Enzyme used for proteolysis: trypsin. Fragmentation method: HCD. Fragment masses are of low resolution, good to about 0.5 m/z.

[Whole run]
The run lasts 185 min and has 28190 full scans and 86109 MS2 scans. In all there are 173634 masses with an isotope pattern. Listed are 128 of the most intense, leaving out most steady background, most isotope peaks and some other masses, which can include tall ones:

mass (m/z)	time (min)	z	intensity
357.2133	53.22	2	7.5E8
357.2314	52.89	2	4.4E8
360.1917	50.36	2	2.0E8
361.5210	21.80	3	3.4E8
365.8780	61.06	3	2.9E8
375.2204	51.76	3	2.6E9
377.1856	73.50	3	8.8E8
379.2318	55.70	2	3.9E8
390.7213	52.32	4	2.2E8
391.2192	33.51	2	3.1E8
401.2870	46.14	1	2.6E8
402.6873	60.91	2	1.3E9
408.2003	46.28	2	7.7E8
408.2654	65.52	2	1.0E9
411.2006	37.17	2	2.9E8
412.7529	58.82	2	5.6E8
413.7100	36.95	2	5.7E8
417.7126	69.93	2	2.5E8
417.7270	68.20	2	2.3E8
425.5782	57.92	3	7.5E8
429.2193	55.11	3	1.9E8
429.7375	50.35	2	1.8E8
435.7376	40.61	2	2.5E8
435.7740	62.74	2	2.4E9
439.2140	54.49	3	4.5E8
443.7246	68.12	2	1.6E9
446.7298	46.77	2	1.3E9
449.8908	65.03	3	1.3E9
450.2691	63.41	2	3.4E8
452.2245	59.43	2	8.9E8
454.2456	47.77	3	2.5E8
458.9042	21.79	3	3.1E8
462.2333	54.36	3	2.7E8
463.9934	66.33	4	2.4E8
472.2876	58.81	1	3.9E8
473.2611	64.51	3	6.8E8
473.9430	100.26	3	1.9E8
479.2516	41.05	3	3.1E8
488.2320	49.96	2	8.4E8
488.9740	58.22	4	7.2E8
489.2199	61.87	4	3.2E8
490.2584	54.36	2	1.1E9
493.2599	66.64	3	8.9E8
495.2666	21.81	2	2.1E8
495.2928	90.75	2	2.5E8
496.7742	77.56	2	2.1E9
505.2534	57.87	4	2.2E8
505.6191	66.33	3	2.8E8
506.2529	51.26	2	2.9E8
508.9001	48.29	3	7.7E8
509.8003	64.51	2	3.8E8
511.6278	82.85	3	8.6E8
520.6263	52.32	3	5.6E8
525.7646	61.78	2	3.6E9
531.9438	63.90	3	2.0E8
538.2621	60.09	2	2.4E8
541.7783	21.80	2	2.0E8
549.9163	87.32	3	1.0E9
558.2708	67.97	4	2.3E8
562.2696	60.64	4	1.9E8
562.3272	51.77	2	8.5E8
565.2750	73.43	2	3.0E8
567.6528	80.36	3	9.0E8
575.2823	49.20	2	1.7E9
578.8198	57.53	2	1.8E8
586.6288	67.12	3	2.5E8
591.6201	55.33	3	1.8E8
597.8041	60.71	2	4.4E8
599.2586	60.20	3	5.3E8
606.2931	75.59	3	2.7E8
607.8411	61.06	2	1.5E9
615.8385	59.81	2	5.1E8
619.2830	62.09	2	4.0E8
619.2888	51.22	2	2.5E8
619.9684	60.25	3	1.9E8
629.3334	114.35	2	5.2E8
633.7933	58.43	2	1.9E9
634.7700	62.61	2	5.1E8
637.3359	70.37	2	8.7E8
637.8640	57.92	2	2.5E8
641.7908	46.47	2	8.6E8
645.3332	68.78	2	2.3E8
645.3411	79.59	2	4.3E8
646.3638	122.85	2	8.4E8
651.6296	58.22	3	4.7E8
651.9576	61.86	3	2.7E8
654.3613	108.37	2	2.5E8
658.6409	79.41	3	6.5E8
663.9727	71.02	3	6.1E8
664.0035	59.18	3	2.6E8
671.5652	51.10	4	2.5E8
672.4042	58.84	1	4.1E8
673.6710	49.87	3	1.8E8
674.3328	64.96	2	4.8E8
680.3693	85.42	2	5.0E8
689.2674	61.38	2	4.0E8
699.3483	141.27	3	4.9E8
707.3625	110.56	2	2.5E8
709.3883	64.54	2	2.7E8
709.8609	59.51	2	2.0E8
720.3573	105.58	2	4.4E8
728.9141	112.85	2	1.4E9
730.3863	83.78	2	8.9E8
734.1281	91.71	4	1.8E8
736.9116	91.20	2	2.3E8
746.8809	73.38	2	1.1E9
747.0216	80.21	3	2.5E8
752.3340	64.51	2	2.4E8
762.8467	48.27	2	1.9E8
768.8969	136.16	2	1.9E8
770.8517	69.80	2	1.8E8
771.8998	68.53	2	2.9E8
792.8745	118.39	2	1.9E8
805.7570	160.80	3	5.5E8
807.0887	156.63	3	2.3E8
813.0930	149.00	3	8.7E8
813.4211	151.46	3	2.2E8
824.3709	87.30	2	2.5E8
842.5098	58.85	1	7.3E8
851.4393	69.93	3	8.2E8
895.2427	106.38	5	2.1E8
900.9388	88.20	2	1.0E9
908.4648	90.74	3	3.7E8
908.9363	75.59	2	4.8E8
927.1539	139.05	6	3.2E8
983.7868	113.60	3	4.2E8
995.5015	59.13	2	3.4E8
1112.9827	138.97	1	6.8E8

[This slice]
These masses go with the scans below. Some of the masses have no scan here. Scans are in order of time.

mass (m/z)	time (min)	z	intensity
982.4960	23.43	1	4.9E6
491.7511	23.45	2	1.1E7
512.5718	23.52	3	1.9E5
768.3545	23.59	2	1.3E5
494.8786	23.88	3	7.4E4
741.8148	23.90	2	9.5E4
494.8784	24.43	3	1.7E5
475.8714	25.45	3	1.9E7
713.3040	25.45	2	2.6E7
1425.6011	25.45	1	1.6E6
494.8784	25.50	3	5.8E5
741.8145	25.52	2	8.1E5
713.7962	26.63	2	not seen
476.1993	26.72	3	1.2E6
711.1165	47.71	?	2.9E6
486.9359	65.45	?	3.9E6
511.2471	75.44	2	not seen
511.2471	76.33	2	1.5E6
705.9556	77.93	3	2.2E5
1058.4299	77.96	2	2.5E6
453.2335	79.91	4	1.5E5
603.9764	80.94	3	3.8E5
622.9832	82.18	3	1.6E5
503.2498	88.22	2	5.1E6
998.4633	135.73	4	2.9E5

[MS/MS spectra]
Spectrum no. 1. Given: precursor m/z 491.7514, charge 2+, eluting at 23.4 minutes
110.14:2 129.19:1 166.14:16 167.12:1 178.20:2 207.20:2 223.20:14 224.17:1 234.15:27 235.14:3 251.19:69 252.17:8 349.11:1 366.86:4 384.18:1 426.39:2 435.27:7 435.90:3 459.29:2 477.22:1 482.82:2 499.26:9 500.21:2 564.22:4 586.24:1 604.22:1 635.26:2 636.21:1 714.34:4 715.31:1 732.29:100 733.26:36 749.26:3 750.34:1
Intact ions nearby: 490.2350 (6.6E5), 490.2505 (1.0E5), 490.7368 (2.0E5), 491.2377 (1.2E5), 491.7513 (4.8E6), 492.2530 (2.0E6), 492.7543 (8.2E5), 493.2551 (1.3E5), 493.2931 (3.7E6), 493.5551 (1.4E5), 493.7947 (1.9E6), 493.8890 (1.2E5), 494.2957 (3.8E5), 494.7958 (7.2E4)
Possible sequences: {"LHPASGADSK": "99%"}
Fragment matches: 732.29 (y8); 251.19 (b2); 733.26 (y8 M+1); 234.15 (y2); 223.20 (a2); 435.27 (y9^2+); 714.34 (y8-H2O); 366.86 (y8^2+); 564.22 (y6); 749.26 (b8); 459.29 (y5-H2O); 635.26 (y7); 110.14 (imm H); 349.11 (y3); 750.34 (b8 M+1)

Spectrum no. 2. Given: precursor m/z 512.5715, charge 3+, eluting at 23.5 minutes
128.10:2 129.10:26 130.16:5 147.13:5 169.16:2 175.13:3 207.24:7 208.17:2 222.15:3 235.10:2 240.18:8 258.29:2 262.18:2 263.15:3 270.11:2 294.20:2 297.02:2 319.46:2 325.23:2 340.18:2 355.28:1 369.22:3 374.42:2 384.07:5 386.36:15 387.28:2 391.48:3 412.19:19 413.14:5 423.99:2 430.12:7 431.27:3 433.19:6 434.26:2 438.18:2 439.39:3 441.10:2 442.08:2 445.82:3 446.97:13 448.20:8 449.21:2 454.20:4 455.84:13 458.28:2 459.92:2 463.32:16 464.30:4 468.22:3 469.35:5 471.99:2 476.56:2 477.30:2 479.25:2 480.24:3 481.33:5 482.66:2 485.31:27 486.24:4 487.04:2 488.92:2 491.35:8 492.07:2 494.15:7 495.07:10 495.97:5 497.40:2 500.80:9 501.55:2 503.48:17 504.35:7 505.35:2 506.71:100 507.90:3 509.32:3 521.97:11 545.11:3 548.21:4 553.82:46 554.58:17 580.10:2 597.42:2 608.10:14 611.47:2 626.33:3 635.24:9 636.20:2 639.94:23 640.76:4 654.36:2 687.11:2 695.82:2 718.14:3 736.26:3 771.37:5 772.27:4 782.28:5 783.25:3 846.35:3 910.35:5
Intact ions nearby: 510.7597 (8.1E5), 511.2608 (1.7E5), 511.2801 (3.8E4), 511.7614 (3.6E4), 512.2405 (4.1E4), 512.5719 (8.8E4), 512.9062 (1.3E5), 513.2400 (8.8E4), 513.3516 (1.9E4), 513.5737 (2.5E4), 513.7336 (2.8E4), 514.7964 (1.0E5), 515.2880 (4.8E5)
Possible sequences: {"EKGDPVKM(ox)SN(deam)GNDK": "85%", "EKGDPVKM(ox)SNGN(deam)DK": "10%"}
Fragment matches for the leading candidate: 506.71 (p-H2O^3+); 553.82 (y10^2+); 129.10 (y1-H2O); 639.94 (y12^2+); 412.19 (b4-H2O); 455.84 (y8^2+); 446.97 (y8-H2O^2+); 495.07 (b9^2+); 635.24 (y6); 430.12 (b4); 433.19 (y4); 782.28 (y7); 147.13 (y1); 910.35 (y8); 548.21 (y5); 783.25 (y7 M+1); 431.27 (b4 M+1); 626.33 (b6); 262.18 (y2); 434.26 (y4 M+1); 636.20 (y6 M+1)

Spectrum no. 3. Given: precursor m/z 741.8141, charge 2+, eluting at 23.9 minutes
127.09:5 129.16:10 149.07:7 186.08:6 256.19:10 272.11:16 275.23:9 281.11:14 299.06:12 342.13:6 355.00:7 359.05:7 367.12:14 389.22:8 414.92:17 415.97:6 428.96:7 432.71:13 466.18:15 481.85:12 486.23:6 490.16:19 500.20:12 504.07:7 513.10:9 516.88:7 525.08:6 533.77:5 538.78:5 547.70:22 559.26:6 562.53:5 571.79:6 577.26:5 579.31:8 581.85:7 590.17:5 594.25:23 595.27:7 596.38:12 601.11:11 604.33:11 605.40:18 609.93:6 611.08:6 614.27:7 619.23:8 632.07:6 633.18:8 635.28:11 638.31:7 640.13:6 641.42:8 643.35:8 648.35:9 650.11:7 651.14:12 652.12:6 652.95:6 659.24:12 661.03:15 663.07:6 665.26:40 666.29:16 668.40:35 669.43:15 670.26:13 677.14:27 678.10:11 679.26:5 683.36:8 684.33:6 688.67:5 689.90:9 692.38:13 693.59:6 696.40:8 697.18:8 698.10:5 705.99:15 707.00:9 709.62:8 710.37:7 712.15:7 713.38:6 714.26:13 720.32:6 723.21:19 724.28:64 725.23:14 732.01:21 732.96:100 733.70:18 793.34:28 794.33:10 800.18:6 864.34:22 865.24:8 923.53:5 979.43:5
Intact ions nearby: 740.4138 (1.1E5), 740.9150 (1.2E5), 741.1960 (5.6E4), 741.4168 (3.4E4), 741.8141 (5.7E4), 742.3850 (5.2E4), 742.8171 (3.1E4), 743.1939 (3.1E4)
Possible sequences: {"GSEDDDAQAQH(cam)PR": "90%"}
Fragment matches: 732.96 (p-H2O^2+); 665.26 (y5); 793.34 (y6); 594.25 (y4); 864.34 (y7); 547.70 (y9^2+); 490.16 (y8^2+); 605.40 (y10^2+); 272.11 (y2); 666.29 (y5 M+1); 466.18 (y3); 432.71 (y7^2+); 601.11 (b6-H2O); 794.33 (y6 M+1); 619.23 (b6); 865.24 (y7 M+1); 595.27 (y4 M+1); 504.07 (b5); 800.18 (b8-H2O); 486.23 (b5-H2O); 127.09 (b2-H2O); 577.26 (y4-NH3); 979.43 (y8)

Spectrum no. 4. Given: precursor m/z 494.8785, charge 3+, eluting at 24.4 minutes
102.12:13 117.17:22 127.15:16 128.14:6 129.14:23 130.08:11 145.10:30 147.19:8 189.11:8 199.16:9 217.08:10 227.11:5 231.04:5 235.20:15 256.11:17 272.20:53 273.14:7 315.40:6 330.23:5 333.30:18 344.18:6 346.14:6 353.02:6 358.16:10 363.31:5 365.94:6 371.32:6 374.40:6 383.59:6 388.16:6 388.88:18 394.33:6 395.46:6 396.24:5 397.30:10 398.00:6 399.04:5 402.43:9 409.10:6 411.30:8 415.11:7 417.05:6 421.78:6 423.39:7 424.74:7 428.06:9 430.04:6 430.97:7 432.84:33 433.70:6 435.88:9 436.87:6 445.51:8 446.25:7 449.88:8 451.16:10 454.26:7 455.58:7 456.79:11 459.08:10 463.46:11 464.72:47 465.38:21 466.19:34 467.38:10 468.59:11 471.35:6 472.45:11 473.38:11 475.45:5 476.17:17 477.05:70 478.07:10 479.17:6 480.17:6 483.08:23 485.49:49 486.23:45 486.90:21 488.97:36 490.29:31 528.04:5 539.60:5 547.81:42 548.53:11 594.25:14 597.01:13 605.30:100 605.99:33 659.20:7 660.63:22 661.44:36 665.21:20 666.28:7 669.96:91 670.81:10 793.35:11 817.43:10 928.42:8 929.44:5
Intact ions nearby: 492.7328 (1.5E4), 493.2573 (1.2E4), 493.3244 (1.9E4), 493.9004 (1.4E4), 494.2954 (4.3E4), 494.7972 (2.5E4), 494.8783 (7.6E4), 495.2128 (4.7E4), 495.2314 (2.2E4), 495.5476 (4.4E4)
Same neutral mass as scan 3, in a different charge state. Shared peaks include scan 3's y3, y4, y5, y6, y7^2+, y8^2+, y9^2+ and y10^2+.
Possible sequences: {"GSEDDDAQAQH(cam)PR": "75%"}
Fragment matches: 605.30 (y10^2+); 669.96 (y11^2+); 272.20 (y2); 547.81 (y9^2+); 488.97 (p-H2O^3+); 466.19 (y3); 432.84 (y7^2+); 490.29 (y8^2+); 145.10 (b2); 665.21 (y5); 333.30 (y5^2+); 476.17 (y12^3+ or a5); 256.11 (b3-H2O); 594.25 (y4); 793.35 (y6); 397.30 (y6^2+); 467.38 (y3 M+1); 445.51 (b9^2+); 666.28 (y5 M+1)

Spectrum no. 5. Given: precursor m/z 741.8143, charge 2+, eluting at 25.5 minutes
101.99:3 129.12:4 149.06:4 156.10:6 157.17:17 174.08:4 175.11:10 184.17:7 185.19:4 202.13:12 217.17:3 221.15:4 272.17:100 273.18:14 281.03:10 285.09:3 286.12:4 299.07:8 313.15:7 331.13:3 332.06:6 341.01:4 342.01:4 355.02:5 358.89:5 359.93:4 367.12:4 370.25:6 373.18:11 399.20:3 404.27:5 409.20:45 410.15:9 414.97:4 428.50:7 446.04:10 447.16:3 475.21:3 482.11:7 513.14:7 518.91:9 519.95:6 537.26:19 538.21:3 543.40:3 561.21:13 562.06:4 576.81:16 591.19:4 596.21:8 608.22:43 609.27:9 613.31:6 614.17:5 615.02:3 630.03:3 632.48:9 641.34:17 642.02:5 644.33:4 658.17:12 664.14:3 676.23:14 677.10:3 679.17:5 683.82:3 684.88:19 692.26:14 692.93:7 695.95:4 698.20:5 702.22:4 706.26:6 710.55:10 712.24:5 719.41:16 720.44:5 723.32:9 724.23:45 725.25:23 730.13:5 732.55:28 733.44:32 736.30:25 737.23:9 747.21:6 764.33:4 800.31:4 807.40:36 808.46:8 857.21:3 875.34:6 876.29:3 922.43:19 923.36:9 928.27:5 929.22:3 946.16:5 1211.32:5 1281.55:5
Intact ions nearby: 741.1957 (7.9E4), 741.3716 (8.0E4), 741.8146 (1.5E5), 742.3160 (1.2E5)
Possible sequences: {"(cam)-GSEDDDAQAQHPR": "85%"}
Fragment matches: 272.17 (y2); 409.20 (y3); 608.22 (y5); 807.40 (y7); 736.30 (y6); 537.26 (y4); 922.43 (y8); 684.88 (y12^2+); 641.34 (y11^2+); 157.17 (y1-H2O); 576.81 (y10^2+); 719.41 (y6-NH3); 676.23 (b6); 561.21 (b5); 202.13 (b2); 658.17 (b6-H2O); 446.04 (b4); 175.11 (y1); 609.27 (y5 M+1); 923.36 (y8 M+1); 410.15 (y3 M+1); 737.23 (y6 M+1); 632.48 (y11-H2O^2+); 808.46 (y7 M+1); 184.17 (b2-H2O); 313.15 (b3-H2O); 747.21 (b7); 875.34 (b8); 720.44 (y6-NH3 M+1); 1281.55 (y11); 928.27 (b9-H2O); 404.27 (y7^2+); 174.08 (a2); 562.06 (b5 M+1); 447.16 (b4 M+1); 538.21 (y4 M+1); 857.21 (b8-H2O); 331.13 (b3); 677.10 (b6 M+1); 876.29 (b8 M+1)

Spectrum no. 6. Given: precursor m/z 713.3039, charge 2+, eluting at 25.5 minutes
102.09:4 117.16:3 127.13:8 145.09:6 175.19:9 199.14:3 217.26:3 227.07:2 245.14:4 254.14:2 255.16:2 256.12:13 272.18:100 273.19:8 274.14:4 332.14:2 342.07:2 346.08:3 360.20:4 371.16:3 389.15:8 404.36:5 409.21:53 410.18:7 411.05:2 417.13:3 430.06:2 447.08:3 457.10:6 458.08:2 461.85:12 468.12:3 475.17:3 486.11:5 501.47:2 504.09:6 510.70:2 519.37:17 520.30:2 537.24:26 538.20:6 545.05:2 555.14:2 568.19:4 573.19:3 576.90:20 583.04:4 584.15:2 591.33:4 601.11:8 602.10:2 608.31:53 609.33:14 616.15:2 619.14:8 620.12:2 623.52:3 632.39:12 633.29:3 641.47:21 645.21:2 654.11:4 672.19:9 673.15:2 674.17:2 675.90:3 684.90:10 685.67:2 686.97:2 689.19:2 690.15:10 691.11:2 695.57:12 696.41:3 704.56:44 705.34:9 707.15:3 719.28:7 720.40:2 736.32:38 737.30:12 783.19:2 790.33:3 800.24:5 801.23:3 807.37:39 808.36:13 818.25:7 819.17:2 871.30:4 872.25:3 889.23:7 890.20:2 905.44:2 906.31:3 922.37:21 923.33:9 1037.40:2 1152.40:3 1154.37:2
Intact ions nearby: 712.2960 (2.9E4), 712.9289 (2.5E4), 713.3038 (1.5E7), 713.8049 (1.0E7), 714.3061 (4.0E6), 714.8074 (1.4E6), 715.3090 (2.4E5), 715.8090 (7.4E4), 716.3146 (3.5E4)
Compared with scan 3, the neutral mass is about 57.02 Da lighter. The peaks in common include scan 3's b5, b6 and y2. Shifted by that mass: scan 3's y3 to 409.21, y4 to 537.24, y5 to 608.31, y6 to 736.32, y7 to 807.37.
Possible sequences: {"GSEDDDAQAQHPR": "99%"}
Fragment matches: 272.18 (y2); 409.21 (y3); 608.31 (y5); 704.56 (p-H2O^2+); 807.37 (y7); 736.32 (y6); 537.24 (y4); 641.47 (y11^2+); 922.37 (y8); 576.90 (y10^2+); 519.37 (y9^2+); 609.33 (y5 M+1); 808.36 (y7 M+1); 256.12 (b3-H2O); 737.30 (y6 M+1); 632.39 (y11-H2O^2+); 461.85 (y8^2+); 684.90 (y12^2+); 690.15 (b7); 672.19 (b7-H2O); 923.33 (y8 M+1); 175.19 (y1); 601.11 (b6-H2O); 619.14 (b6); 127.13 (b2-H2O); 389.15 (b4); 818.25 (b8); 410.18 (y3 M+1); 889.23 (b9); 719.28 (y6-NH3); 145.09 (b2); 504.09 (b5); 538.20 (y4 M+1); 800.24 (b8-H2O); 486.11 (b5-H2O); 871.30 (b9-H2O); 371.16 (b4-H2O); 117.16 (a2); 1152.40 (y10); 819.17 (b8 M+1); 254.14 (y2-H2O); 602.10 (b6-H2O M+1); 1154.37 (b11); 890.20 (b9 M+1); 691.11 (b7 M+1); 673.15 (b7-H2O M+1); 720.40 (y6-NH3 M+1); 620.12 (b6 M+1)

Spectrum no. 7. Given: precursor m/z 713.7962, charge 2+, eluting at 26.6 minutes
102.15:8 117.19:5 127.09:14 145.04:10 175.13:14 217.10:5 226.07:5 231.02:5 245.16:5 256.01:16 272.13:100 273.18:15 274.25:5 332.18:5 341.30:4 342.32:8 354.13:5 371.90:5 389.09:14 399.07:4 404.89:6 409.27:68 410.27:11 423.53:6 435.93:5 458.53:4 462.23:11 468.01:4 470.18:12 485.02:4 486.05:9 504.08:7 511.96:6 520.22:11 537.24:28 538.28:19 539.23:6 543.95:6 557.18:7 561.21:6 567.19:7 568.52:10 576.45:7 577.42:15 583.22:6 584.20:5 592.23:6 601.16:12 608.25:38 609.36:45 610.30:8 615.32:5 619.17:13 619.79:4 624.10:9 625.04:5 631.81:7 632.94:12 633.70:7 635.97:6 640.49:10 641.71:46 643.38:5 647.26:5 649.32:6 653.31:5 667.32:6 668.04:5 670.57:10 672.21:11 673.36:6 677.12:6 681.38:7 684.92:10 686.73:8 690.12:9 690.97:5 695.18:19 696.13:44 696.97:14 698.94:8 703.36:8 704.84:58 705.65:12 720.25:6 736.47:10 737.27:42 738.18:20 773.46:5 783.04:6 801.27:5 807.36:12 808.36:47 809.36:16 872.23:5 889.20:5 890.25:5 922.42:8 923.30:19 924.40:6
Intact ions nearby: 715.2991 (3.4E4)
Against scan 6, the neutral mass is about 0.98 Da heavier. Recurring here: that scan's b6, b7, b9, y1, y2, y3, y8^2+ and y11^2+.
Possible sequences: {"GSEDDDAQAQ(deam)HPR": "80%", "GSEDDDAQ(deam)AQHPR": "20%"}
Fragment matches for the leading candidate: 272.13 (y2); 409.27 (y3); 704.84 (p-H2O^2+); 808.36 (y7); 641.71 (y11^2+); 609.36 (y5); 737.27 (y6); 738.18 (y6 M+1); 923.30 (y8); 538.28 (y4); 256.01 (b3-H2O); 809.36 (y7 M+1); 577.42 (y10^2+); 389.09 (b4); 127.09 (b2-H2O); 175.13 (y1); 619.17 (b6); 601.16 (b6-H2O); 462.23 (y8^2+); 672.21 (b7-H2O); 410.27 (y3 M+1); 520.22 (y4-H2O); 145.04 (b2); 486.05 (b5-H2O); 690.12 (b7); 610.30 (y5 M+1); 504.08 (b5); 673.36 (b7-H2O M+1); 592.23 (y5-NH3); 539.23 (y4 M+1); 924.40 (y8 M+1); 872.23 (b9-NH3); 801.27 (b8-NH3); 889.20 (b9)

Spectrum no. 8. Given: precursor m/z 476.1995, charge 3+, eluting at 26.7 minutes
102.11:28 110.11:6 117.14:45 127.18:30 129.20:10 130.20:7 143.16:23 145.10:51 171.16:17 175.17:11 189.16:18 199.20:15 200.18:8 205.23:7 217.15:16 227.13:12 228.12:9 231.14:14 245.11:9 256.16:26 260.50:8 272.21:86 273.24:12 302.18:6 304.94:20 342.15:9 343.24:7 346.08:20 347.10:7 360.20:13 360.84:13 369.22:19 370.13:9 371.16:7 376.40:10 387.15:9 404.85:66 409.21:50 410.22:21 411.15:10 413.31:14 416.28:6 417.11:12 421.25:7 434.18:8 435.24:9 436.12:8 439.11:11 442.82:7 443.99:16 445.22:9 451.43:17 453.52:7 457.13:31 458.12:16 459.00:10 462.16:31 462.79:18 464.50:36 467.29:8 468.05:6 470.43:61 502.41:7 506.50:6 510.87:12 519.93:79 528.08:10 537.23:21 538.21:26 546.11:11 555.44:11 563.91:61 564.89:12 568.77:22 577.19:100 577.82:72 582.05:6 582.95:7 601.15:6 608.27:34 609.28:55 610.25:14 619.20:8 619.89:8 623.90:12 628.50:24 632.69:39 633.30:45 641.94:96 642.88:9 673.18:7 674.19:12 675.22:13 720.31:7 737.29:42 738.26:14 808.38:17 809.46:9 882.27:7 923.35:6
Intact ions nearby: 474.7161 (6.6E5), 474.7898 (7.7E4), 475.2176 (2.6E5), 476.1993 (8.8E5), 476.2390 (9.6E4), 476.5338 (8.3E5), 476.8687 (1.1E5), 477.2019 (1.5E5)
Compared with scan 6, this peptide measures about 0.98 Da heavier. The peaks in common include that scan's b2, b6, y1, y2, y3, y8^2+, y10^2+ and y11^2+.
Possible sequences: {"GSEDDDAQAQ(deam)HPR": "70%", "GSEDDDAQ(deam)AQHPR": "25%"}
Fragment matches for the leading candidate: 577.19 (y10^2+); 641.94 (y11^2+); 272.21 (y2); 519.93 (y9^2+); 404.85 (y7^2+); 470.43 (p-H2O^3+); 609.28 (y5); 145.10 (b2); 409.21 (y3); 117.14 (a2); 737.29 (y6); 457.13 (y12^3+); 462.16 (y8^2+); 538.21 (y4); 369.22 (y6^2+); 808.38 (y7); 738.26 (y6 M+1); 610.25 (y5 M+1); 175.17 (y1); 809.46 (y7 M+1); 619.20 (b6); 205.23 (y3^2+); 720.31 (y6-NH3); 110.11 (imm H); 923.35 (y8); 601.15 (b6-H2O)

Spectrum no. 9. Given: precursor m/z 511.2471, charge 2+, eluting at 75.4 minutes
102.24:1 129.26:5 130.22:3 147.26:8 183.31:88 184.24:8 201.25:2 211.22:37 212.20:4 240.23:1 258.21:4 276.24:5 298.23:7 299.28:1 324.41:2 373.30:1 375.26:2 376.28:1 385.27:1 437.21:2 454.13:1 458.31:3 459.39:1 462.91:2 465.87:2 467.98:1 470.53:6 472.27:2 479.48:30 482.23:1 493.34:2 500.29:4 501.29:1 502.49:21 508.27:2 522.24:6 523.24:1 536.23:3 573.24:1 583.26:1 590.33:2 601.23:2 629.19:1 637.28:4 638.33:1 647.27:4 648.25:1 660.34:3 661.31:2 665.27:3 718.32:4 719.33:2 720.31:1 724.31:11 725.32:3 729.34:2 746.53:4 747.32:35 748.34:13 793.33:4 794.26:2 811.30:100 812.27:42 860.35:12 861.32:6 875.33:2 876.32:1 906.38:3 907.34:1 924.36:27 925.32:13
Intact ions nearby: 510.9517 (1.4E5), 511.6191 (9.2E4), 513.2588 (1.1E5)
Possible sequences: {"PLSSDM(ox)VEK": "99%"}
Fragment matches: 811.30 (y7); 183.31 (a2); 812.27 (y7 M+1); 211.22 (b2); 924.36 (y8); 502.49 (p-H2O^2+); 925.32 (y8 M+1); 724.31 (y6); 147.26 (y1); 298.23 (b3); 522.24 (y4); 276.24 (y2); 129.26 (y1-H2O); 746.53 (b7); 793.33 (y7-H2O); 500.29 (b5); 647.27 (b6); 637.28 (y5); 258.21 (y2-H2O); 718.32 (a7); 725.32 (y6 M+1); 906.38 (y8-H2O); 875.33 (b8); 375.26 (y3); 794.26 (y7-H2O M+1); 523.24 (y4 M+1); 648.25 (b6 M+1); 907.34 (y8-H2O M+1); 638.33 (y5 M+1); 501.29 (b5 M+1); 876.32 (b8 M+1)

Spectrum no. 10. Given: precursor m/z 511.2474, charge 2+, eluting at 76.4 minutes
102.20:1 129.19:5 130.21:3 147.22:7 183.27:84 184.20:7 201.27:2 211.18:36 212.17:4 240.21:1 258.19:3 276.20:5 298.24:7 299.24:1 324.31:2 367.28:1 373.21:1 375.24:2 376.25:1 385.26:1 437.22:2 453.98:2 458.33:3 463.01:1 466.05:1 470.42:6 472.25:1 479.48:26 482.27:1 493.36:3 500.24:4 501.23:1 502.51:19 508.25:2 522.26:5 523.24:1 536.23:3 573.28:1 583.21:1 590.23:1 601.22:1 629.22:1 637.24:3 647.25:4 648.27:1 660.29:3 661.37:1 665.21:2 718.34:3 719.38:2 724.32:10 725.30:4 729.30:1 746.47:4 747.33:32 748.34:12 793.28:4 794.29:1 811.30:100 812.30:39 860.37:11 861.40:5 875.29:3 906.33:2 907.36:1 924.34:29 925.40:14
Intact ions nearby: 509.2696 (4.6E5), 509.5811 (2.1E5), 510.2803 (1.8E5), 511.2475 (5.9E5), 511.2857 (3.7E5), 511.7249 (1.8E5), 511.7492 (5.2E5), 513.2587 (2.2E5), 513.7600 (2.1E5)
The same precursor as scan 9. The peaks in common include scan 9's y1, y2, y3, y4, y5, y6, y7 and y8.
Possible sequences: {"PLSSDM(ox)VEK": "99%"}
Fragment matches: 811.30 (y7); 183.27 (a2); 812.30 (y7 M+1); 211.18 (b2); 924.34 (y8); 502.51 (p-H2O^2+); 925.40 (y8 M+1); 724.32 (y6); 147.22 (y1); 298.24 (b3); 522.26 (y4); 129.19 (y1-H2O); 276.20 (y2); 500.24 (b5); 746.47 (b7); 793.28 (y7-H2O); 725.30 (y6 M+1); 647.25 (b6); 258.19 (y2-H2O); 637.24 (y5); 718.34 (a7); 875.29 (b8); 375.24 (y3); 906.33 (y8-H2O); 523.24 (y4 M+1); 907.36 (y8-H2O M+1); 648.27 (b6 M+1); 501.23 (b5 M+1)

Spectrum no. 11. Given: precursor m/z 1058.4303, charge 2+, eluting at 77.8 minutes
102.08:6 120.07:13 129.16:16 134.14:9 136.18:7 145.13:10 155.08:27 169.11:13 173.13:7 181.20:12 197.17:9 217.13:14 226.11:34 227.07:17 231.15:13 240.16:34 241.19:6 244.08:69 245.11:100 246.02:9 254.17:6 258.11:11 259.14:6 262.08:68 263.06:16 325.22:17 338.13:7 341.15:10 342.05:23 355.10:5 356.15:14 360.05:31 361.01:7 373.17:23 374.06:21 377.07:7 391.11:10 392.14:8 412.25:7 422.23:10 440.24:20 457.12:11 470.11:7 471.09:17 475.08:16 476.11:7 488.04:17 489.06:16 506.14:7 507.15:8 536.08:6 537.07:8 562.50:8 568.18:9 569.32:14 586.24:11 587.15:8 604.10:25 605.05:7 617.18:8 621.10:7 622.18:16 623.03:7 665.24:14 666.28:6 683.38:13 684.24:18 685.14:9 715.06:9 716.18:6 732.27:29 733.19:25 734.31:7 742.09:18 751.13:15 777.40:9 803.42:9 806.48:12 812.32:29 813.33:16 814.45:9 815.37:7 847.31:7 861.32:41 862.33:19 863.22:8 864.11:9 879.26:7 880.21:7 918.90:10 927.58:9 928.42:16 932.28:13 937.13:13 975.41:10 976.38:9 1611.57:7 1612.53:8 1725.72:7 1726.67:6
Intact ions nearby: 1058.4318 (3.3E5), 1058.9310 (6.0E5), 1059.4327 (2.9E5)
Possible sequences: {"ATAPVKDEYEFDEDDEQD": "99%"}
Fragment matches: 245.11 (y2-NH3 or y4-NH3^2+); 244.08 (b3); 262.08 (y2); 226.11 (b3-H2O); 732.27 (y6-H2O); 812.32 (b8); 155.08 (b2-H2O); 604.10 (y5-NH3); 373.17 (y3-H2O); 440.24 (b5); 813.33 (b8 M+1); 665.24 (b7-H2O); 120.07 (imm F); 683.38 (b7); 937.13 (y15^2+); 391.11 (y3); 975.41 (b9); 145.13 (a2); 341.15 (b4); 422.23 (b5-H2O); 568.18 (b6); 134.14 (y1); 605.05 (y5-NH3 M+1); 506.14 (y4); 1725.72 (b15); 173.13 (b2); 879.26 (y14-H2O^2+); 412.25 (a5); 621.10 (y5); 136.18 (imm Y); 847.31 (y7-H2O); 1726.67 (b15 M+1)

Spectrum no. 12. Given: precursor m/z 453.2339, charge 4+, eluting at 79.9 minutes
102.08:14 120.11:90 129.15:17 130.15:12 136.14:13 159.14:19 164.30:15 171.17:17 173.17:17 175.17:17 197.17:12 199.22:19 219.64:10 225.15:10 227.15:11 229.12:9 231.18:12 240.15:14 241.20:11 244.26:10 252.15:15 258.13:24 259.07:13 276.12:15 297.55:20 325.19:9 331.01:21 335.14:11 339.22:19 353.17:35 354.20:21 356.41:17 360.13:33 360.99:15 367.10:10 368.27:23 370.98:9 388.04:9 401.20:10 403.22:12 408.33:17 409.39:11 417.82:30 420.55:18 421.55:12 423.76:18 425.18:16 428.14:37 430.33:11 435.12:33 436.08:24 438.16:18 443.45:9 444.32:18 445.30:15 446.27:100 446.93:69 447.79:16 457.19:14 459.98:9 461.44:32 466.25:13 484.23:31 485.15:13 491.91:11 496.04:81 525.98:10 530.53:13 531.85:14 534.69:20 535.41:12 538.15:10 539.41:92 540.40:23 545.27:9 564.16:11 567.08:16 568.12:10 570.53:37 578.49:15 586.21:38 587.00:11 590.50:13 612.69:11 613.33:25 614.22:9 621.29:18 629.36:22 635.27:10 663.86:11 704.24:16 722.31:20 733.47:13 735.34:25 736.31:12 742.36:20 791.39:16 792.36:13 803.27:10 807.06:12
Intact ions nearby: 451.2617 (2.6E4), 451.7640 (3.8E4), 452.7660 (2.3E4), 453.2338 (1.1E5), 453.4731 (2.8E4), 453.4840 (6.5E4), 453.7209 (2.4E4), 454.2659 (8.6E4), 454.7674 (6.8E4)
Possible sequences: no reliable match

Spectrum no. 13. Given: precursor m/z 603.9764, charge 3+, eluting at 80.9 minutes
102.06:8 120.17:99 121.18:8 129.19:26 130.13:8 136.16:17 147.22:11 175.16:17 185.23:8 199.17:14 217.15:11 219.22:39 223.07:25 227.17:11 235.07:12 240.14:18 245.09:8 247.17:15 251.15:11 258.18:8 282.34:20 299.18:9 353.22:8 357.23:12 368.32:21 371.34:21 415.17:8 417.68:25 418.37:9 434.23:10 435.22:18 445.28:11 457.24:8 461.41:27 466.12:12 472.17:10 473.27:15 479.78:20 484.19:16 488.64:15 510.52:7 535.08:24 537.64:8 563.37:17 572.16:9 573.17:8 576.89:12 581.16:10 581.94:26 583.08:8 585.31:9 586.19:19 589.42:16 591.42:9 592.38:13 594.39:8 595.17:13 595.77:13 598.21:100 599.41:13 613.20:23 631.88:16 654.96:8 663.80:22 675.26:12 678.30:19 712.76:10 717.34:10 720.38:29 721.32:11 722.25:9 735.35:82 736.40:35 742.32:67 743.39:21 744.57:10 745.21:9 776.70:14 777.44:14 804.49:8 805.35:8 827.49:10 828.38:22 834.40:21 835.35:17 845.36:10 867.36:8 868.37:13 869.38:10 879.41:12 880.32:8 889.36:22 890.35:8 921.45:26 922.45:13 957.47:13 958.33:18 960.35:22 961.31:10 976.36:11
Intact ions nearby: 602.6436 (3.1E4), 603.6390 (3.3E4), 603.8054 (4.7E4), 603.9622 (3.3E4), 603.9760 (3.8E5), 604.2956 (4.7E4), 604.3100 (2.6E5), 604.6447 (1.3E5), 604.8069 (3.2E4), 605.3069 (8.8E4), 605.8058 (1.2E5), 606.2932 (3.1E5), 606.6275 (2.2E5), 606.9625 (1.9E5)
Possible sequences: {"RTPEEEFSVGDKLFR": "99%"}
Fragment matches: 598.21 (p-H2O^3+); 120.17 (imm F); 735.35 (y6); 742.32 (b6); 736.40 (y6 M+1); 461.41 (y8^2+); 921.45 (y8); 417.68 (y7^2+); 613.20 (b5); 663.80 (y11^2+); 889.36 (b7); 743.39 (b6 M+1); 834.40 (y7); 678.30 (y5); 435.22 (y3); 175.16 (y1); 563.37 (y4); 484.19 (b4); 488.64 (b8^2+); 922.45 (y8 M+1); 976.36 (b8); 445.28 (b7^2+); 717.34 (y6-H2O); 827.49 (y14^2+); 258.18 (b2); 890.35 (b7 M+1)

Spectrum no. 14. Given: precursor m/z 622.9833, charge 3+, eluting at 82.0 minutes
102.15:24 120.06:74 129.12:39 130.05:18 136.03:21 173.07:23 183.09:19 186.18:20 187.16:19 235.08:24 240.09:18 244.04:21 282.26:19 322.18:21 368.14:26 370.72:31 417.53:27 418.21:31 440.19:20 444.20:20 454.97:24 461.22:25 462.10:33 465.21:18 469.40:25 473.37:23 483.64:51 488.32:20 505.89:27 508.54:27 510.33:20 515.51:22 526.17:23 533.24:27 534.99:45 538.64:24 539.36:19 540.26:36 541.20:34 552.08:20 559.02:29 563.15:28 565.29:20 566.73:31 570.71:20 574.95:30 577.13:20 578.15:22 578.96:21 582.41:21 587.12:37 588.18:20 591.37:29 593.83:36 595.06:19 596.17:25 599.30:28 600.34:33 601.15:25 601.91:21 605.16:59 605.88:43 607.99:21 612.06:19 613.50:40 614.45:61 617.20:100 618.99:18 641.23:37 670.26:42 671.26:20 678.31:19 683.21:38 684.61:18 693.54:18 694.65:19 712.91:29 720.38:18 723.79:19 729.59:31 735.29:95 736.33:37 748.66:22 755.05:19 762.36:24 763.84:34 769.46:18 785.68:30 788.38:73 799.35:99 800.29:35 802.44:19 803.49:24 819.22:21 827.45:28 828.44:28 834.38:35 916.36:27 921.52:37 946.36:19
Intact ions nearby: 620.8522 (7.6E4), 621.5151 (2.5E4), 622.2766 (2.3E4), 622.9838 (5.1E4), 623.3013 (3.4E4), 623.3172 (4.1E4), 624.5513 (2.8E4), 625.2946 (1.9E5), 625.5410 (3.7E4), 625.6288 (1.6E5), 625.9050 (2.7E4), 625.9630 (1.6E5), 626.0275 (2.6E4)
Possible sequences: {"(cam)-RTPEEEFSVGDKLFR": "35%", "RTPE(cam)EEFSVGDKLFR": "25%"}
Fragment matches for the leading candidate: 617.20 (p-H2O^3+); 799.35 (b6); 735.29 (y6); 120.06 (imm F); 534.99 (y9^2+); 670.26 (b5); 736.33 (y6 M+1); 921.52 (y8); 800.29 (b6 M+1); 834.38 (y7); 566.73 (b9^2+); 418.21 (y7^2+ or y3-NH3); 827.45 (y14^2+); 599.30 (y10^2+); 461.22 (y8^2+); 322.18 (y2); 671.26 (b5 M+1); 282.26 (y4^2+); 678.31 (y5); 946.36 (b7)

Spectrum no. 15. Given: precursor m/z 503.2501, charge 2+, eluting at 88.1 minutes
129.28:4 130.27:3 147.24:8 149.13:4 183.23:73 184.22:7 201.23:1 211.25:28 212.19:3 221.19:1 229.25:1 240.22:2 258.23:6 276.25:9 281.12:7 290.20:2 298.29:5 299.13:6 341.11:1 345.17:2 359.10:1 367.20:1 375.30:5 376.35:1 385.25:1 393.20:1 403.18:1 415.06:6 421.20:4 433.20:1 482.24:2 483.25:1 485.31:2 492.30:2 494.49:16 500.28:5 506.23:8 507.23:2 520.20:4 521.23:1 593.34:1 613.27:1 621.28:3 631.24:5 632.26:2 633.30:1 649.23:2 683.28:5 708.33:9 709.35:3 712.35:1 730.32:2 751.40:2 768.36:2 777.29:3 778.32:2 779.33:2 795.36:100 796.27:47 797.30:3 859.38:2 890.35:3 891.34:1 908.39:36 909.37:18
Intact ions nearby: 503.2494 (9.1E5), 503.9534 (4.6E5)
Relative to scan 9, this peptide measures about 15.99 Da lighter. Shared peaks include that scan's b2, b3, b5, y1, y2 and y3. Moved by the same mass: scan 9's b6 to 631.24, b7 to 730.32, y4 to 506.23, y5 to 621.28, y6 to 708.33.
Possible sequences: {"PLSSDMVEK": "99%"}
Fragment matches: 795.36 (y7); 183.23 (a2); 796.27 (y7 M+1); 908.39 (y8); 211.25 (b2); 909.37 (y8 M+1); 494.49 (p-H2O^2+); 276.25 (y2); 708.33 (y6); 147.24 (y1); 506.23 (y4); 258.23 (y2-H2O); 375.30 (y3); 298.29 (b3); 631.24 (b6); 500.28 (b5); 129.28 (y1-H2O); 621.28 (y5); 709.35 (y6 M+1); 777.29 (y7-H2O); 890.35 (y8-H2O); 730.32 (b7); 507.23 (y4 M+1); 632.26 (b6 M+1); 891.34 (y8-H2O M+1); 376.35 (y3 M+1)

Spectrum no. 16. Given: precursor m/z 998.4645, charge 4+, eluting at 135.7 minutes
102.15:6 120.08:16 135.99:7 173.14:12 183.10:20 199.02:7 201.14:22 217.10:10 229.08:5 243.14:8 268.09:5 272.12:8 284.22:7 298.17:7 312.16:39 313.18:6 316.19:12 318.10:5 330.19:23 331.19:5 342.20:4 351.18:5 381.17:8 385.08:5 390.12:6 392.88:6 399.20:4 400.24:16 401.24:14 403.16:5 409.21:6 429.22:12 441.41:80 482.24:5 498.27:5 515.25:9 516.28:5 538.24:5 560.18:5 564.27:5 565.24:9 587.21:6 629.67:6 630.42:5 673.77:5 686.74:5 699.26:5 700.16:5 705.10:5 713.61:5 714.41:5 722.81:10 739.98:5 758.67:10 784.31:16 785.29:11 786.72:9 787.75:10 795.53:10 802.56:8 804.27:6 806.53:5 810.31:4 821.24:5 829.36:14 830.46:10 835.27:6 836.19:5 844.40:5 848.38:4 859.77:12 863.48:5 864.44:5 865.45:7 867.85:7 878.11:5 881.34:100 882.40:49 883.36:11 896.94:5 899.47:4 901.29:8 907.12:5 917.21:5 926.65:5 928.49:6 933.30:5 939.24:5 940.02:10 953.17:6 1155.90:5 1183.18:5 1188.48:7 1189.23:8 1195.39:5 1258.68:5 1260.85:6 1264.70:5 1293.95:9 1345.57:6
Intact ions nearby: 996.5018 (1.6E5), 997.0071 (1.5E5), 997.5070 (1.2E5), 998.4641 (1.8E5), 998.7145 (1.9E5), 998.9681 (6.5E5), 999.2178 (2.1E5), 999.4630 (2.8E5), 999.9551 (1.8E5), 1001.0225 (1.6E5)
Possible sequences: {"ISEVSSDS(ph)FTDRGQEPGLTAFLEVSFTEPPGDDKPR": "35%", "ISEVSS(ph)DSFTDRGQEPGLTAFLEVSFTEPPGDDKPR": "30%", "ISEVSSDSFT(ph)DRGQEPGLTAFLEVSFTEPPGDDKPR": "10%", "ISEVSSDSFTDRGQEPGLT(ph)AFLEVSFTEPPGDDKPR": "10%"}
Fragment matches for the leading candidate: 881.34 (y8); 441.41 (y8^2+); 882.40 (y8 M+1); 312.16 (b3-H2O); 330.19 (b3); 201.14 (b2); 183.10 (b2-H2O); 120.08 (imm F); 400.24 (y3); 784.31 (y7); 173.14 (a2); 859.77 (b15^2+ or b16-H3PO4^2+); 429.22 (b4); 795.53 (b14^2+); 758.67 (y21^3+); 515.25 (y4); 272.12 (y2); 1345.57 (y12); 1258.68 (y11)

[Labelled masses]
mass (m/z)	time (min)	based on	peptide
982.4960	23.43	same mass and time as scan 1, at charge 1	LHPASGADSK
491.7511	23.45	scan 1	LHPASGADSK
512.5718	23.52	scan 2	EKGDPVKM(ox)SN(deam)GNDK (site uncertain)
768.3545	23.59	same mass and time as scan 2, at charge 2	EKGDPVKM(ox)SN(deam)GNDK (site uncertain)
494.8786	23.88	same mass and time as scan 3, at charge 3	GSEDDDAQAQH(cam)PR
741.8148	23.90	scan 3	GSEDDDAQAQH(cam)PR
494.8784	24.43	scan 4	GSEDDDAQAQH(cam)PR (uncertain)
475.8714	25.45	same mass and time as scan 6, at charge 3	GSEDDDAQAQHPR
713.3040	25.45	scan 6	GSEDDDAQAQHPR
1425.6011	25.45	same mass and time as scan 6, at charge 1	GSEDDDAQAQHPR
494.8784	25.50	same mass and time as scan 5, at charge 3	(cam)-GSEDDDAQAQHPR
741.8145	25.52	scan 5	(cam)-GSEDDDAQAQHPR
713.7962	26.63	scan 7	GSEDDDAQAQ(deam)HPR (site uncertain)
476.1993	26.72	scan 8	GSEDDDAQAQ(deam)HPR (site uncertain)
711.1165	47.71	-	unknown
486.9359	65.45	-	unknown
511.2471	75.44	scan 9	PLSSDM(ox)VEK
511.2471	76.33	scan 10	PLSSDM(ox)VEK
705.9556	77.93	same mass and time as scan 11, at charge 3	ATAPVKDEYEFDEDDEQD
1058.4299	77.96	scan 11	ATAPVKDEYEFDEDDEQD
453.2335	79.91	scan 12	unknown
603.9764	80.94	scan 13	RTPEEEFSVGDKLFR
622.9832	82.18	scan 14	(cam)-RTPEEEFSVGDKLFR (only a guess)
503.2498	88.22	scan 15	PLSSDMVEK
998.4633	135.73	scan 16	ISEVSSDS(ph)FTDRGQEPGLTAFLEVSFTEPPGDDKPR (site uncertain)